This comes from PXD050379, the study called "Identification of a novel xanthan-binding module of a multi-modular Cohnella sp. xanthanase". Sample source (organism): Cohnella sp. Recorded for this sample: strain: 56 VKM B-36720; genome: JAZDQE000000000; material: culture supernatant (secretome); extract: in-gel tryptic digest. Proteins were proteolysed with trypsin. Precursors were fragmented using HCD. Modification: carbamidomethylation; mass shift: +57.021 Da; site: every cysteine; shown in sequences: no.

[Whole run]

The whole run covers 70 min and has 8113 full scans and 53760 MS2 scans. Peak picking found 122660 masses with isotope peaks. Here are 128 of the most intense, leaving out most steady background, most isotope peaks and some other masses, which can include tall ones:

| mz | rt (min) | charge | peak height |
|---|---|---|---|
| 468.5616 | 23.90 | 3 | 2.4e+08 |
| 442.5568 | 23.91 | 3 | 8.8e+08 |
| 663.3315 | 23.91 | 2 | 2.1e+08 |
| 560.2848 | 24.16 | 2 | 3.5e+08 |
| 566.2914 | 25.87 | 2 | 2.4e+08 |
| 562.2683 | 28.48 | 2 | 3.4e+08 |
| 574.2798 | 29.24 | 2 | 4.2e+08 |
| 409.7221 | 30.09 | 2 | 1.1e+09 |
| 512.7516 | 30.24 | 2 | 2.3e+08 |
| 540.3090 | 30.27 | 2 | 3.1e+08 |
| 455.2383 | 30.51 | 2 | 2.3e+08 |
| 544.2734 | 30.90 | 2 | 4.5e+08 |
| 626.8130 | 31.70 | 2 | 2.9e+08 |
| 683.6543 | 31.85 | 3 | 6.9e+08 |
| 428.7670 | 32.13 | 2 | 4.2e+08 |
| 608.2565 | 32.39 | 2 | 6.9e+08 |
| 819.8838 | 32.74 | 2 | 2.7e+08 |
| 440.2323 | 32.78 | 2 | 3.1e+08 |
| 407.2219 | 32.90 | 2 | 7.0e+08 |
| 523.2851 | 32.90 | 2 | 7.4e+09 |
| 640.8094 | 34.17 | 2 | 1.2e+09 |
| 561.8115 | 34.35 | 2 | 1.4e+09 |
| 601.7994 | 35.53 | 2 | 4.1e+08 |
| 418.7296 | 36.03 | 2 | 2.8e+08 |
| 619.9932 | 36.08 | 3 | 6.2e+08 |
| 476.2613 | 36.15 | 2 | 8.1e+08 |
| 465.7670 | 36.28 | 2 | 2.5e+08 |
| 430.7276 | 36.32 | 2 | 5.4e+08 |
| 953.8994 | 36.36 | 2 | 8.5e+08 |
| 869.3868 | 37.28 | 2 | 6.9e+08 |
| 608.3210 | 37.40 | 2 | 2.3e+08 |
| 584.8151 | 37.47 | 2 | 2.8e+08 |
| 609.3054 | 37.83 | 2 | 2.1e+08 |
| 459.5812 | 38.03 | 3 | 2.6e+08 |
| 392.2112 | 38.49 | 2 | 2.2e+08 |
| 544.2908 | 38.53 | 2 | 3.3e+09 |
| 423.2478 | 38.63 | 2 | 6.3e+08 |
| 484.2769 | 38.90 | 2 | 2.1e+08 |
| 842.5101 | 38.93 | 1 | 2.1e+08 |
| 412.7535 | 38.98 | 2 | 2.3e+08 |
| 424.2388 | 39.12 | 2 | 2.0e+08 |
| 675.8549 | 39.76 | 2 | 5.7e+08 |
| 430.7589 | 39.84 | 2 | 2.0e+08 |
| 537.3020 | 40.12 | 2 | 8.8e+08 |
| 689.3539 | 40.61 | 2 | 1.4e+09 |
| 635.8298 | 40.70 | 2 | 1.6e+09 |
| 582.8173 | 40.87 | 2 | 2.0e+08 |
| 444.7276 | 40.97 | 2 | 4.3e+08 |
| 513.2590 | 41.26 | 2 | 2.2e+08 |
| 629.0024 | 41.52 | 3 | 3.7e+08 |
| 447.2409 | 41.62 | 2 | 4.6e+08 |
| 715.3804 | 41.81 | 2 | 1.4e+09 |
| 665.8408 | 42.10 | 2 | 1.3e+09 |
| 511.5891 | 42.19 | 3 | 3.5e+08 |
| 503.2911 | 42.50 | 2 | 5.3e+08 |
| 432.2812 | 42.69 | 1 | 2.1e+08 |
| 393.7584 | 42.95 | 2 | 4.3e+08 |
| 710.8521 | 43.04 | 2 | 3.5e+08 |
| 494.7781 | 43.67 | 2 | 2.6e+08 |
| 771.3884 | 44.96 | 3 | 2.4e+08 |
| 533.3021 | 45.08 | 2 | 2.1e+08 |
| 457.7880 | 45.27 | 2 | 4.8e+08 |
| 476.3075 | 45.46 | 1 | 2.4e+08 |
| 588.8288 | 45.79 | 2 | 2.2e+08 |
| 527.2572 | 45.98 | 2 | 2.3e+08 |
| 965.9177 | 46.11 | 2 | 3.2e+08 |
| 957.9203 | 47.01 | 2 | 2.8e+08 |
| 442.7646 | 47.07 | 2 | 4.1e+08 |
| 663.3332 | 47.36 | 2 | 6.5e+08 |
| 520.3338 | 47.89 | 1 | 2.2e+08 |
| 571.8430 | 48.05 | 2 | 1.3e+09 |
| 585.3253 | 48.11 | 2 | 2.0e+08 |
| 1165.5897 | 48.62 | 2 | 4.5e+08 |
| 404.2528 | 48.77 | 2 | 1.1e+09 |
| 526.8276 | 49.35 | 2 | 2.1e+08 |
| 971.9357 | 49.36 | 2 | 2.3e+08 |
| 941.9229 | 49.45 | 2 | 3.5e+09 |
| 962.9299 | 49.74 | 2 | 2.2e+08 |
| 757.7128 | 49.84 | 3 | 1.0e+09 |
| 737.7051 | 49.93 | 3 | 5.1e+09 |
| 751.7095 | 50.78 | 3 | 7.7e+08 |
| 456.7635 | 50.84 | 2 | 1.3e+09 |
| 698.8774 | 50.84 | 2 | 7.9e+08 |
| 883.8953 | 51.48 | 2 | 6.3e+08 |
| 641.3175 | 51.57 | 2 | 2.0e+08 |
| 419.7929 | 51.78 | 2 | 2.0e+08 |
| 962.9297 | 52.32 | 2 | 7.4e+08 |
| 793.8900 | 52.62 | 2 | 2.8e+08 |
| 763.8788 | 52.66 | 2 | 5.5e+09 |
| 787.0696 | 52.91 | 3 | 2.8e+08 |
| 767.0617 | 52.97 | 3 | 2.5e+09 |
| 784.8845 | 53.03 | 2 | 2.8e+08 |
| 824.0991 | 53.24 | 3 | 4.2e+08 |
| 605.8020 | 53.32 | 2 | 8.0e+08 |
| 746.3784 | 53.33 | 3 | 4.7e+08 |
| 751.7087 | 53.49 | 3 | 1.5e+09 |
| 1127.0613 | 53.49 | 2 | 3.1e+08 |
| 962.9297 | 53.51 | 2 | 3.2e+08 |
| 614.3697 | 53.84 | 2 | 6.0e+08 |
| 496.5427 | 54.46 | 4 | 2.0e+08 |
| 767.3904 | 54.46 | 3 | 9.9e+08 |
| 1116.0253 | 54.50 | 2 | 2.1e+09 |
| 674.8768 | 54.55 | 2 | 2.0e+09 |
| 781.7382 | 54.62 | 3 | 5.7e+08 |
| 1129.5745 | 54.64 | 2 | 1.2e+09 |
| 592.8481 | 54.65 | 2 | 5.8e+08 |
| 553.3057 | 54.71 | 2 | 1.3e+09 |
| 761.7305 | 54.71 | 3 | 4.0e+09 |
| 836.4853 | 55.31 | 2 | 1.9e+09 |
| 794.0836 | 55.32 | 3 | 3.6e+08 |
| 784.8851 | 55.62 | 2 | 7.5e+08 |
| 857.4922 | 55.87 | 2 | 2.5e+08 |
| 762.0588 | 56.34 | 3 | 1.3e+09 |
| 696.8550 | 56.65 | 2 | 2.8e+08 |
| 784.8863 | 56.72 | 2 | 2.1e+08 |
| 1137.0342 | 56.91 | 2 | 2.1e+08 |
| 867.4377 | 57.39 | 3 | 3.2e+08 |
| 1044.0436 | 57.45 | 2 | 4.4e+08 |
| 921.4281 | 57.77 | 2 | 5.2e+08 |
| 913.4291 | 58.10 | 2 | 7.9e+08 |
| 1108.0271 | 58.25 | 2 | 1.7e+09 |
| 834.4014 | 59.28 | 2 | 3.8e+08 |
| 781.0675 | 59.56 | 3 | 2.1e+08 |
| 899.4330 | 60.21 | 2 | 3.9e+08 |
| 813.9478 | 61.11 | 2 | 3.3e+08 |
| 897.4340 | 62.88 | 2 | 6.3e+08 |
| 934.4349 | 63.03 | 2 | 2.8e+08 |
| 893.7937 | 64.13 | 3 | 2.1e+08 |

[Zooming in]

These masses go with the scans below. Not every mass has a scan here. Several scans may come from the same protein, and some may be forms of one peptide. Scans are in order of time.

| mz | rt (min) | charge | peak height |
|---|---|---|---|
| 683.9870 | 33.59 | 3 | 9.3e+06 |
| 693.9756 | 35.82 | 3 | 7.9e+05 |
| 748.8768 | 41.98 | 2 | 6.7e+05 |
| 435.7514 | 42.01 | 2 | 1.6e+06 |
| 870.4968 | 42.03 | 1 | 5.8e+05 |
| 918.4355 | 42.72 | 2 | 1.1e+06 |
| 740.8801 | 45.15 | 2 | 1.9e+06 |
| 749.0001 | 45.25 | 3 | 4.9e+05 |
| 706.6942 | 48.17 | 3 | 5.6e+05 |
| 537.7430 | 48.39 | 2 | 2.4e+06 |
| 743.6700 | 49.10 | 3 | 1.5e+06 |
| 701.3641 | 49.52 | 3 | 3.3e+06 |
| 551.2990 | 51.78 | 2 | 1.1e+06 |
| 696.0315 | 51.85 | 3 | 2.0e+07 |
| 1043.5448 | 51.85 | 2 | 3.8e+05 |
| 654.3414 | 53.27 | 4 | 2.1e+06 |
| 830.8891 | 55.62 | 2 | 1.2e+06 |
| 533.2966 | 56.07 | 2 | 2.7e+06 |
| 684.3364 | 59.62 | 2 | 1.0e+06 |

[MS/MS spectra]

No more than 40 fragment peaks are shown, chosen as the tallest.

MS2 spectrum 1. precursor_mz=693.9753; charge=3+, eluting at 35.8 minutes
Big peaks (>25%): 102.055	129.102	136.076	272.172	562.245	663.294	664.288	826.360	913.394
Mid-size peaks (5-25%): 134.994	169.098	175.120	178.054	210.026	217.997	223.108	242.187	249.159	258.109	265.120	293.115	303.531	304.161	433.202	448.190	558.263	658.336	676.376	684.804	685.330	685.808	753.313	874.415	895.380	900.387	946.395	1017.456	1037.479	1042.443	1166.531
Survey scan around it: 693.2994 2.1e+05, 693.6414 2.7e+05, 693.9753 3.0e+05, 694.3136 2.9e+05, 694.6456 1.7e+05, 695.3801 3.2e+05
Interpreted peaks:
175.12  y1 +R
304.16  y2 +E
433.20  y3 +E
562.25  y4 +E
663.29  y5 +T
826.36  y6 +Y
913.39  y7 +S
1042.44  y8 +E
242.19  b2 +LK
658.34  b6
874.42  b8 +SE
1037.48  b9 +Y
1166.53  b10 +E
895.38  y7-H2O
448.19  y7-H2O(2+)
265.12  int(YT)
293.12  int(EY)
102.06  imm E
136.08  imm Y
Match: LKEGTESEYESYTEEER selected as M+1
Conf.: confident, 98%
Not ruled out: none in contention

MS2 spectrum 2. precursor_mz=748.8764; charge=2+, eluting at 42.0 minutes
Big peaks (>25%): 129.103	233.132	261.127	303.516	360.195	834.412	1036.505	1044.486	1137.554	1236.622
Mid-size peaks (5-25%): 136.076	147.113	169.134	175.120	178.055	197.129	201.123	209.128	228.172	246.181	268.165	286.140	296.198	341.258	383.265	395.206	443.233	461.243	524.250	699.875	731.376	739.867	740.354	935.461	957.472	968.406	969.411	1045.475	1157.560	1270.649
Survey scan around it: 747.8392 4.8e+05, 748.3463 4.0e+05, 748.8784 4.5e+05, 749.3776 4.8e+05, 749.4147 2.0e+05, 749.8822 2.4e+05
Interpreted peaks:
175.12  y1 +R
395.21  y3 +GY
524.25  y4 +E
834.41  y7 +PNV
935.46  y8 +T
1036.51  y9 +T
1137.55  y10 +T
1236.62  y11 +V
261.13  b2 +M[Oxidation]L
360.20  b3 +V
461.24  b4 +T
197.13  b2-CH4SO
296.20  b3-CH4SO
443.23  b4-H2O
233.13  a2
739.87  parent-H2O(2+)
201.12  int(VT)
286.14  int(VEG)
136.08  imm Y
Match: M[Oxidation]LVTTTPNVEGYR
Conf.: confident, 99%
Not ruled out: none in contention

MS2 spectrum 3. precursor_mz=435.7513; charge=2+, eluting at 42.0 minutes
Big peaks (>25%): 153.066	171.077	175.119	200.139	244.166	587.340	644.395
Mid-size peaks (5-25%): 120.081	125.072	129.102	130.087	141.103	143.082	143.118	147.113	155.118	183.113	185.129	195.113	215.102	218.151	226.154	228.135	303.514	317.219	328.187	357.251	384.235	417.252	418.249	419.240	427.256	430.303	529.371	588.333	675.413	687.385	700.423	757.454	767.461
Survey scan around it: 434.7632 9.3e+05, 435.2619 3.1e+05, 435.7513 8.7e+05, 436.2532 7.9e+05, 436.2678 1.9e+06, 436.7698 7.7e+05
Interpreted peaks:
147.11  y1 +K
244.17  y2 +P
357.25  y3 +L
587.34  y5 +TE
700.42  y6 +I
757.45  y7 +G
171.08  b2 +[Acetyl]-AG
129.10  y1-H2O
130.09  y1-NH3
226.15  y2-H2O
153.07  b2-H2O
143.08  a2
Match: [Acetyl]-AGITELPK
Conf.: probable, 85%
Not ruled out: none in contention

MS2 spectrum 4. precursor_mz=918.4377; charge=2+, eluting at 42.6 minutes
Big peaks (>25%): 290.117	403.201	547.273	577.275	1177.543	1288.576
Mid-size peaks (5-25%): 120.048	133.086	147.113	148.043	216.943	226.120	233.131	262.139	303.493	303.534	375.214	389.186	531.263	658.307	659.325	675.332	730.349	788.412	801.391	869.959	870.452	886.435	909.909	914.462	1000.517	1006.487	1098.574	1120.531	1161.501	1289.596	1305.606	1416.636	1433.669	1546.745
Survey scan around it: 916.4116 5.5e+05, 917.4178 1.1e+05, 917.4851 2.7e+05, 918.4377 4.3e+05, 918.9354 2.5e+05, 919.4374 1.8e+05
Interpreted peaks:
147.11  y1 +K
262.14  y2 +D
547.27  y5 +GDI
675.33  y6 +Q
788.41  y7 +I
1006.49  y8 +W[Dioxidation]
1120.53  y9 +N
1177.54  y10 +G
1305.61  y11 +Q
1433.67  y12 +Q
1546.75  y13 +I
290.12  b3 +AAM[Oxidation]
403.20  b4 +I
531.26  b5 +Q
659.33  b6 +Q
1289.60  b11
658.31  y6-NH3
1288.58  y11-NH3
1416.64  y12-NH3
226.12  b3-CH4SO
886.44  parent-CH4SO(2+)
389.19  int(M[Oxidation]IQ)
Match: AAM[Oxidation]IQQGNW[Dioxidation]IQGDIDK
Conf.: probable, 90%
Not ruled out: none in contention

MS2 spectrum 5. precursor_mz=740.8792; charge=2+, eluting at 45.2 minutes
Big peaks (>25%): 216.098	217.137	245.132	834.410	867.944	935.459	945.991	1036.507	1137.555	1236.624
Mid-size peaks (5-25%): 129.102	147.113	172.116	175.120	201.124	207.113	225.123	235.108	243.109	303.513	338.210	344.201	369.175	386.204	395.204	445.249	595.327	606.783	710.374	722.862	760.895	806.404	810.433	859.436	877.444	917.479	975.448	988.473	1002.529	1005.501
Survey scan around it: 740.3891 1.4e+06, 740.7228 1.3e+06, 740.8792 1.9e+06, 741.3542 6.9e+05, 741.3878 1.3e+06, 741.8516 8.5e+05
Against scan 2, this peptide measures about 15.99 Da lighter. Shared peaks include that scan's y1, y3, y7, y8, y9, y10 and y11. Moved by the same mass: that scan's b2 to 245.13, b3 to 344.20, b4 to 445.25.
Interpreted peaks:
175.12  y1 +R
395.20  y3 +GY
834.41  y7
935.46  y8 +T
1036.51  y9 +T
1137.56  y10 +T
1236.62  y11 +V
245.13  b2 +ML
344.20  b3 +V
445.25  b4 +T
217.14  a2
201.12  int(VT)
Match: MLVTTTPNVEGYR
Conf.: confident, 99%
Not ruled out: none in contention

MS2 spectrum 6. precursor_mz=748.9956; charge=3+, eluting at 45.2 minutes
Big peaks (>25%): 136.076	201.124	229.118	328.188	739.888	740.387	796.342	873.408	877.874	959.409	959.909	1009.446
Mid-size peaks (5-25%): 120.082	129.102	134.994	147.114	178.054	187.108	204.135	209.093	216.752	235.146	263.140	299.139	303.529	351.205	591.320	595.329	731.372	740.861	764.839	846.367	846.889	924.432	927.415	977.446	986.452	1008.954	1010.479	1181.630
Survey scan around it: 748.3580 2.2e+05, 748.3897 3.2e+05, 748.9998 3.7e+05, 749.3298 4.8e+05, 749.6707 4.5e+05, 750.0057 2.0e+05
Interpreted peaks:
147.11  y1 +K
204.14  y2 +G
351.21  y3 +F
595.33  y5 +PF
796.34  y13(2+)
877.87  y14(2+) +Y
959.41  y15(2+) +Y
1008.95  y16(2+) +V
229.12  b2 +DI
328.19  b3 +V
129.10  y1-H2O
187.11  y2-NH3
927.42  y15-CH4SO(2+)
201.12  a2
235.15  int(VY-CO)
263.14  int(VY)
120.08  imm F
136.08  imm Y
959.91  y15(2+) 13C
Match: DIVYYSQCEHHM[Oxidation]APFFGK
Conf.: probable, 90%
Not ruled out: none in contention

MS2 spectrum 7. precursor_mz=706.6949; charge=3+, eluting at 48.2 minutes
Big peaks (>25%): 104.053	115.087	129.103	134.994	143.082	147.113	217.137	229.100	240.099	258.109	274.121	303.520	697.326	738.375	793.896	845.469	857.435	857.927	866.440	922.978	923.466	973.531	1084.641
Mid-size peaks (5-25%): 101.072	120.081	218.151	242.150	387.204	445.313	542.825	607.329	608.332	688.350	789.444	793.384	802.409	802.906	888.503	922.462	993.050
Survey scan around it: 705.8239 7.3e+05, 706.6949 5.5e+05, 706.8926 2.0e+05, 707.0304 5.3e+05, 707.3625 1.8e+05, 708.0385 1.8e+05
Interpreted peaks:
147.11  y1 +K
218.15  y2 +A
445.31  y4 +KV
845.47  y8
973.53  y9 +Q
738.38  y13(2+)
802.41  y14(2+) +Q
866.44  y15(2+) +Q
922.98  y16(2+) +I
143.08  b2 +AA
274.12  b3 +M
387.20  b4 +I
129.10  y1-H2O
793.90  y14-NH3(2+)
857.44  y15-H2O(2+)
857.93  y15-NH3(2+)
115.09  a2
242.15  int(IQ)
101.07  imm Q
104.05  imm M
802.91  y14(2+) 13C
Match: AAMIQQGNW[Dioxidation]IQGDIDKVAK
Conf.: probable, 85%
Not ruled out: none in contention

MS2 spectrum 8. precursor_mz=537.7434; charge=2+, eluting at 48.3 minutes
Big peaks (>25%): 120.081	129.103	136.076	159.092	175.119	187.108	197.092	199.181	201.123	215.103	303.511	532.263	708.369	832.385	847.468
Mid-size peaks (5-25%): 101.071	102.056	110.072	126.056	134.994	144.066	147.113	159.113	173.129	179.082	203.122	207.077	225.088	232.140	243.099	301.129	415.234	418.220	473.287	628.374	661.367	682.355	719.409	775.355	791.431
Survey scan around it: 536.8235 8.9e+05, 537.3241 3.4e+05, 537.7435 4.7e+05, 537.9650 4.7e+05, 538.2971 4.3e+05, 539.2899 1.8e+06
Interpreted peaks:
175.12  y1 +R
232.14  y2 +G
418.22  y3 +W
532.26  y4 +N
832.39  y7 +GGW
243.10  b2 +[Acetyl]-EA
225.09  b2-H2O
144.07  a1
215.10  a2
301.13  int(GGW)
102.06  imm E
159.09  imm W
Match: [Acetyl]-EAGGWNWGR
Conf.: likely, 80%
Not ruled out: none in contention

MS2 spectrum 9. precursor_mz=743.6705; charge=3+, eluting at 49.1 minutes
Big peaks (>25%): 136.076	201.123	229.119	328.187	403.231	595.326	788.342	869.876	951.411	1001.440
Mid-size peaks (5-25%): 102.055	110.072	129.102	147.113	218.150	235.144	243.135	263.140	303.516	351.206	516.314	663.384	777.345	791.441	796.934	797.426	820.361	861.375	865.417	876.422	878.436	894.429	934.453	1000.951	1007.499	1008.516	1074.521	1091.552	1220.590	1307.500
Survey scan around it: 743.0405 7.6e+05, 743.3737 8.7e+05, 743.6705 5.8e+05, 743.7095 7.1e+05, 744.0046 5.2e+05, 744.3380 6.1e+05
Compared with scan 6, this peptide measures about 15.98 Da lighter. Shared peaks include that scan's b2, b3, y1, y3 and y5. Shifted by that mass, divided by the ion's charge: that scan's y13(2+) to 788.34, y14(2+) to 869.88, y15(2+) to 951.41, y16(2+) to 1000.95.
Interpreted peaks:
147.11  y1 +K
351.21  y3 +FG
595.33  y5 +PF
934.45  y8 +HMA
788.34  y13(2+)
869.88  y14(2+) +Y
951.41  y15(2+) +Y
1000.95  y16(2+) +V
229.12  b2 +DI
328.19  b3 +V
129.10  y1-H2O
861.38  y14-NH3(2+)
201.12  a2
235.14  int(VY-CO)
263.14  int(VY)
102.06  imm E
110.07  imm H
136.08  imm Y
Match: DIVYYSQCEHHMAPFFGK
Conf.: probable, 90%
Not ruled out: none in contention

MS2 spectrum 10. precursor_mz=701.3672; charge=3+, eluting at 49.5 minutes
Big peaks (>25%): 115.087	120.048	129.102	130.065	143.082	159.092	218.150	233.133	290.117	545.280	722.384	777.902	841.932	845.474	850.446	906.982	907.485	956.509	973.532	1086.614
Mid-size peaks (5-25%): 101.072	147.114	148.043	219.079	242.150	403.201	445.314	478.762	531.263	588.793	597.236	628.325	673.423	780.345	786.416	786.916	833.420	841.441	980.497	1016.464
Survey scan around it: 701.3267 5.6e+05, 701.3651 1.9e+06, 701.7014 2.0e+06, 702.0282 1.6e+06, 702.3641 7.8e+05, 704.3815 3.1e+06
Compared with scan 7, the neutral mass is about 15.98 Da lighter. The peaks in common include that scan's b2, y1, y2, y4, y8 and y9.
Interpreted peaks:
147.11  y1 +K
218.15  y2 +A
445.31  y4 +KV
673.42  y6 +ID
845.47  y8 +GD
973.53  y9 +Q
1086.61  y10 +I
722.38  y13(2+) +GNW
786.42  y14(2+) +Q
850.45  y15(2+) +Q
906.98  y16(2+) +I
980.50  y17(2+) +M[Oxidation]
143.08  b2 +AA
290.12  b3 +M[Oxidation]
403.20  b4 +I
531.26  b5 +Q
1016.46  b9
129.10  y1-H2O
956.51  y9-NH3
478.76  y9-NH3(2+)
777.90  y14-NH3(2+)
841.44  y15-H2O(2+)
841.93  y15-NH3(2+)
115.09  a2
219.08  int(AM[Oxidation])
242.15  int(IQ)
101.07  imm Q
159.09  imm W
786.92  y14(2+) 13C
907.49  y16(2+) 13C
Match: AAM[Oxidation]IQQGNWIQGDIDKVAK
Conf.: probable, 90%
Not ruled out: none in contention

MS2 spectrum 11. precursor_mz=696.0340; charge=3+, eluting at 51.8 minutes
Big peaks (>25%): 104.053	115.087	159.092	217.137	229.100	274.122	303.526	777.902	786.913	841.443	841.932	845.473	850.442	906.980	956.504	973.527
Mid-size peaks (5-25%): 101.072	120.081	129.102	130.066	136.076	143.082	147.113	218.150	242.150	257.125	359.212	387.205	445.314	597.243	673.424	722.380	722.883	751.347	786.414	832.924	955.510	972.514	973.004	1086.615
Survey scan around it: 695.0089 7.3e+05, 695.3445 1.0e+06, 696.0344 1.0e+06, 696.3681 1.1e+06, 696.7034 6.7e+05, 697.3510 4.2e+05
Against scan 10, the neutral mass is about 16.00 Da lighter. Recurring here: that scan's y6, y8, y9, y10, y13(2+), y14(2+), y15(2+) and y16(2+). Shifted by that mass: that scan's b3 to 274.12, b4 to 387.21.
Interpreted peaks:
147.11  y1 +K
218.15  y2 +A
445.31  y4 +KV
673.42  y6 +ID
845.47  y8 +GD
973.53  y9 +Q
1086.62  y10 +I
722.38  y13(2+) +GNW
786.41  y14(2+) +Q
850.44  y15(2+) +Q
906.98  y16(2+) +I
143.08  b2 +AA
274.12  b3 +M
387.21  b4 +I
129.10  y1-H2O
956.50  y9-NH3
777.90  y14-NH3(2+)
841.44  y15-H2O(2+)
841.93  y15-NH3(2+)
115.09  a2
359.21  a4
242.15  int(IQ)
257.13  int(QQ)
101.07  imm Q
104.05  imm M
159.09  imm W
722.88  y13(2+) 13C
786.91  y14(2+) 13C
Match: AAMIQQGNWIQGDIDKVAK
Conf.: confident, 99%
Not ruled out: none in contention

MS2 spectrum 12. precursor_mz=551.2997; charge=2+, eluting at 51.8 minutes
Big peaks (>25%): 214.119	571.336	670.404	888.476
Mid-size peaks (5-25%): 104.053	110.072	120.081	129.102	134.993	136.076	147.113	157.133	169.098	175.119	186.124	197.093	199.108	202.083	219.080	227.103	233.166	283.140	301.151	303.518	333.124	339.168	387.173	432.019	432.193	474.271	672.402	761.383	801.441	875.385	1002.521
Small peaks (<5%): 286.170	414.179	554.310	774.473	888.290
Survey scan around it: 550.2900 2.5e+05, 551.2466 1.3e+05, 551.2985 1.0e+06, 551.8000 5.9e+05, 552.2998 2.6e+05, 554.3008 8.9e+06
Interpreted peaks:
175.12  y1 +R
571.34  y4 +PIW
286.17  y4(2+)
670.40  y5 +V
801.44  y6 +M
888.48  y7 +S
1002.52  y8 +N
214.12  b2 +VN
301.15  b3 +S
432.19  b4 +M
554.31  y4-NH3
197.09  b2-NH3
283.14  b3-H2O
414.18  b4-H2O
186.12  a2
202.08  int(NS)
219.08  int(SM)
333.12  int(NSM)
104.05  imm M
Match: VNSMVPIWR
Conf.: confident, 99%
Not ruled out: none in contention

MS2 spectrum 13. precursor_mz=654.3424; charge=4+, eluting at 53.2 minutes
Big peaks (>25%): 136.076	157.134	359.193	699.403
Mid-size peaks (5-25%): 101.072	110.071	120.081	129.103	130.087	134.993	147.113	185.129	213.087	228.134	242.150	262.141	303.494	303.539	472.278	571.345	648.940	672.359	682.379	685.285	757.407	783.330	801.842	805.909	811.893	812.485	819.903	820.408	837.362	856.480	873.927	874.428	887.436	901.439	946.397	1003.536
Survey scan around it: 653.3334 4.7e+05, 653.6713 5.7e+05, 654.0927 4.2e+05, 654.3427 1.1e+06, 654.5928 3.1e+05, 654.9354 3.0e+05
Interpreted peaks:
147.11  y1 +K
262.14  y2 +D
359.19  y3 +P
472.28  y4 +I
571.35  y5 +V
699.40  y6 +Q
812.49  y7 +I
805.91  y13(2+)
185.13  b2 +AL
757.41  b7
856.48  b8 +V
1003.54  b9 +F
819.90  b14(2+)
901.44  b15(2+) +Y
129.10  y1-H2O
130.09  y1-NH3
682.38  y6-NH3
157.13  a2
213.09  int(PD)
228.13  int(QV)
242.15  int(IQ)
101.07  imm Q
120.08  imm F
136.08  imm Y
820.41  b14(2+) 13C
Match: ALTDDKLVFNKDDYYIQVIPDK selected as M+1
Conf.: confident, 99%
Not ruled out: none in contention

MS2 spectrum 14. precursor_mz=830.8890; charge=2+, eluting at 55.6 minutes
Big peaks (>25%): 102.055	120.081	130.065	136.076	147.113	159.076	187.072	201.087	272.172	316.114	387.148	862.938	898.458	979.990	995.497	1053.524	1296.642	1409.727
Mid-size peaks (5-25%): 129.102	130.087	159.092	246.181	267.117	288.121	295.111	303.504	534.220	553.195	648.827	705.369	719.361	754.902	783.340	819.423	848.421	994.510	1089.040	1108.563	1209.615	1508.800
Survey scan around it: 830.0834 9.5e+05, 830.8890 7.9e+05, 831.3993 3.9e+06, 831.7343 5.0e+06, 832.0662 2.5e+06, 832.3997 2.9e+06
Interpreted peaks:
272.17  y2 +PR
848.42  y8
995.50  y9 +F
1108.56  y10 +I
295.11  b2 +MY
553.20  b4 +EE
267.12  a2
102.06  imm E
120.08  imm F
136.08  imm Y
Match: MYEEIFGGYAIDPR
Conf.: probable, 90%
Not ruled out: none in contention

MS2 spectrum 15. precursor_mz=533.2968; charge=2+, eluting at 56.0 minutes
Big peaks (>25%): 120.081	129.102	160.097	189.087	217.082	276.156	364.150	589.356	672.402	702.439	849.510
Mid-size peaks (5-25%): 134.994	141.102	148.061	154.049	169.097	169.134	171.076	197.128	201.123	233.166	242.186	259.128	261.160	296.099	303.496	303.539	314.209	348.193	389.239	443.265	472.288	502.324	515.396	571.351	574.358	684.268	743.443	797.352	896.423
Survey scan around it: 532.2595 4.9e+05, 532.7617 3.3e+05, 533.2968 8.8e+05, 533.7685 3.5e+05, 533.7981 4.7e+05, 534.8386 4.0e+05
Interpreted peaks:
148.06  y1 +E
276.16  y2 +K
389.24  y3 +L
502.32  y4 +L
589.36  y5 +S
702.44  y6 +L
849.51  y7 +F
217.08  b2 +SE
364.15  b3 +F
259.13  y2-NH3
571.35  y5-H2O
189.09  a2
201.12  int(LS)
233.17  int(FL-CO)
242.19  int(LK)
261.16  int(FL)
314.21  int(LSL)
348.19  int(FLS)
120.08  imm F
Match: SEFLSLLKE
Conf.: confident, 99%
Not ruled out: none in contention

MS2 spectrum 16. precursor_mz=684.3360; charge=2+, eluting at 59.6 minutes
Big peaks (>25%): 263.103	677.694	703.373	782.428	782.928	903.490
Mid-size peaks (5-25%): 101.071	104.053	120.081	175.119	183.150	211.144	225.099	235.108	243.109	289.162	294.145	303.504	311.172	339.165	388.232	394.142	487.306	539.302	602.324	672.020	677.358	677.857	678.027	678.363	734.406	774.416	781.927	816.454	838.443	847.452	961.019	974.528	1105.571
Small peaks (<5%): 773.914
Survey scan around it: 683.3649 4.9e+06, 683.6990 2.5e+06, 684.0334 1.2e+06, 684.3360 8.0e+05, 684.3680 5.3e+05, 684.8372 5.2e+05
Interpreted peaks:
175.12  y1 +R
289.16  y3 +GG
388.23  y4 +V
487.31  y5 +V
602.32  y6 +D
703.37  y7 +T
816.45  y8 +I
903.49  y9 +S
974.53  y10 +A
1105.57  y11 +M
263.10  b2 +DF
394.14  b3 +M
235.11  a2
104.05  imm M
120.08  imm F
Match: DFMASITDVVGGR
Conf.: confident, 99%
Not ruled out: none in contention

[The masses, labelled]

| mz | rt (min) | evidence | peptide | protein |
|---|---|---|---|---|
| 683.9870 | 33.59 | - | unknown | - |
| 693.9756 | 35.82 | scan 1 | LKEGTESEYESYTEEER selected as M+1 | htpG |
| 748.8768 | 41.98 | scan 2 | M[Oxidation]LVTTTPNVEGYR | UPF0145 protein KB449_12085 (A0ABT6TG73) |
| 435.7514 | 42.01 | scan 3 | [Acetyl]-AGITELPK | Extracellular solute-binding protein (A0ABT6TP79) |
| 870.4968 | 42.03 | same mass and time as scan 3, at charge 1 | [Acetyl]-AGITELPK | Extracellular solute-binding protein (A0ABT6TP79) |
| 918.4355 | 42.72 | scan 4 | AAM[Oxidation]IQQGNW[Dioxidation]IQGDIDK | Extracellular solute-binding protein (A0ABT6TP79) |
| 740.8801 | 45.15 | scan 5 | MLVTTTPNVEGYR | UPF0145 protein KB449_12085 (A0ABT6TG73) |
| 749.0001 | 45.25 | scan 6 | DIVYYSQCEHHM[Oxidation]APFFGK | folE |
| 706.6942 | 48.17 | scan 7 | AAMIQQGNW[Dioxidation]IQGDIDKVAK | Extracellular solute-binding protein (A0ABT6TP79) |
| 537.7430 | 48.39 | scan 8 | [Acetyl]-EAGGWNWGR (uncertain) | Extracellular solute-binding protein (A0ABT6TP79), if the peptide is right |
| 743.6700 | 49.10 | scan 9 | DIVYYSQCEHHMAPFFGK | folE |
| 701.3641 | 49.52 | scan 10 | AAM[Oxidation]IQQGNWIQGDIDKVAK | Extracellular solute-binding protein (A0ABT6TP79) |
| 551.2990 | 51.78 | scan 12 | VNSMVPIWR | htpG |
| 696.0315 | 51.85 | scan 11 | AAMIQQGNWIQGDIDKVAK | Extracellular solute-binding protein (A0ABT6TP79) |
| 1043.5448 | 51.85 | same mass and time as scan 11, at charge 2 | AAMIQQGNWIQGDIDKVAK | Extracellular solute-binding protein (A0ABT6TP79) |
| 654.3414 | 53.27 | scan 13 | ALTDDKLVFNKDDYYIQVIPDK selected as M+1 | htpG |
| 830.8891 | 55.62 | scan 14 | MYEEIFGGYAIDPR | folE |
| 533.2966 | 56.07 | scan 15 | SEFLSLLKE | folE |
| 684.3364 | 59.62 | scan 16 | DFMASITDVVGGR | UPF0145 protein KB449_12085 (A0ABT6TG73) |

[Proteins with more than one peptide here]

- Scans 1, 12 and 13: 3 peptides of Chaperone protein HtpG (htpG, A0ABT6TJ15, Cohnella hashimotonis). These scans cover residues 47-68 and 215-240 of its 626 residues.
- Scans 2, 5 and 16: 2 peptides of UPF0145 protein KB449_12085 (KB449_12085, A0ABT6TG73, Cohnella hashimotonis). These scans cover residues 1-13 and 34-46 of its 105 residues.
- Scans 3, 4, 7, 10 and 11: 3 peptides of Extracellular solute-binding protein (KB449_26640, A0ABT6TP79, Cohnella hashimotonis). These scans cover residues 179-186 and 285-303 of its 439 residues. Scan 8 may belong here too.
- Scans 6, 9, 14 and 15: 3 peptides of GTP cyclohydrolase 1 (folE, A0ABT6TN67, Cohnella hashimotonis). These scans cover residues 49-62, 81-98 and 189-197 of its 197 residues.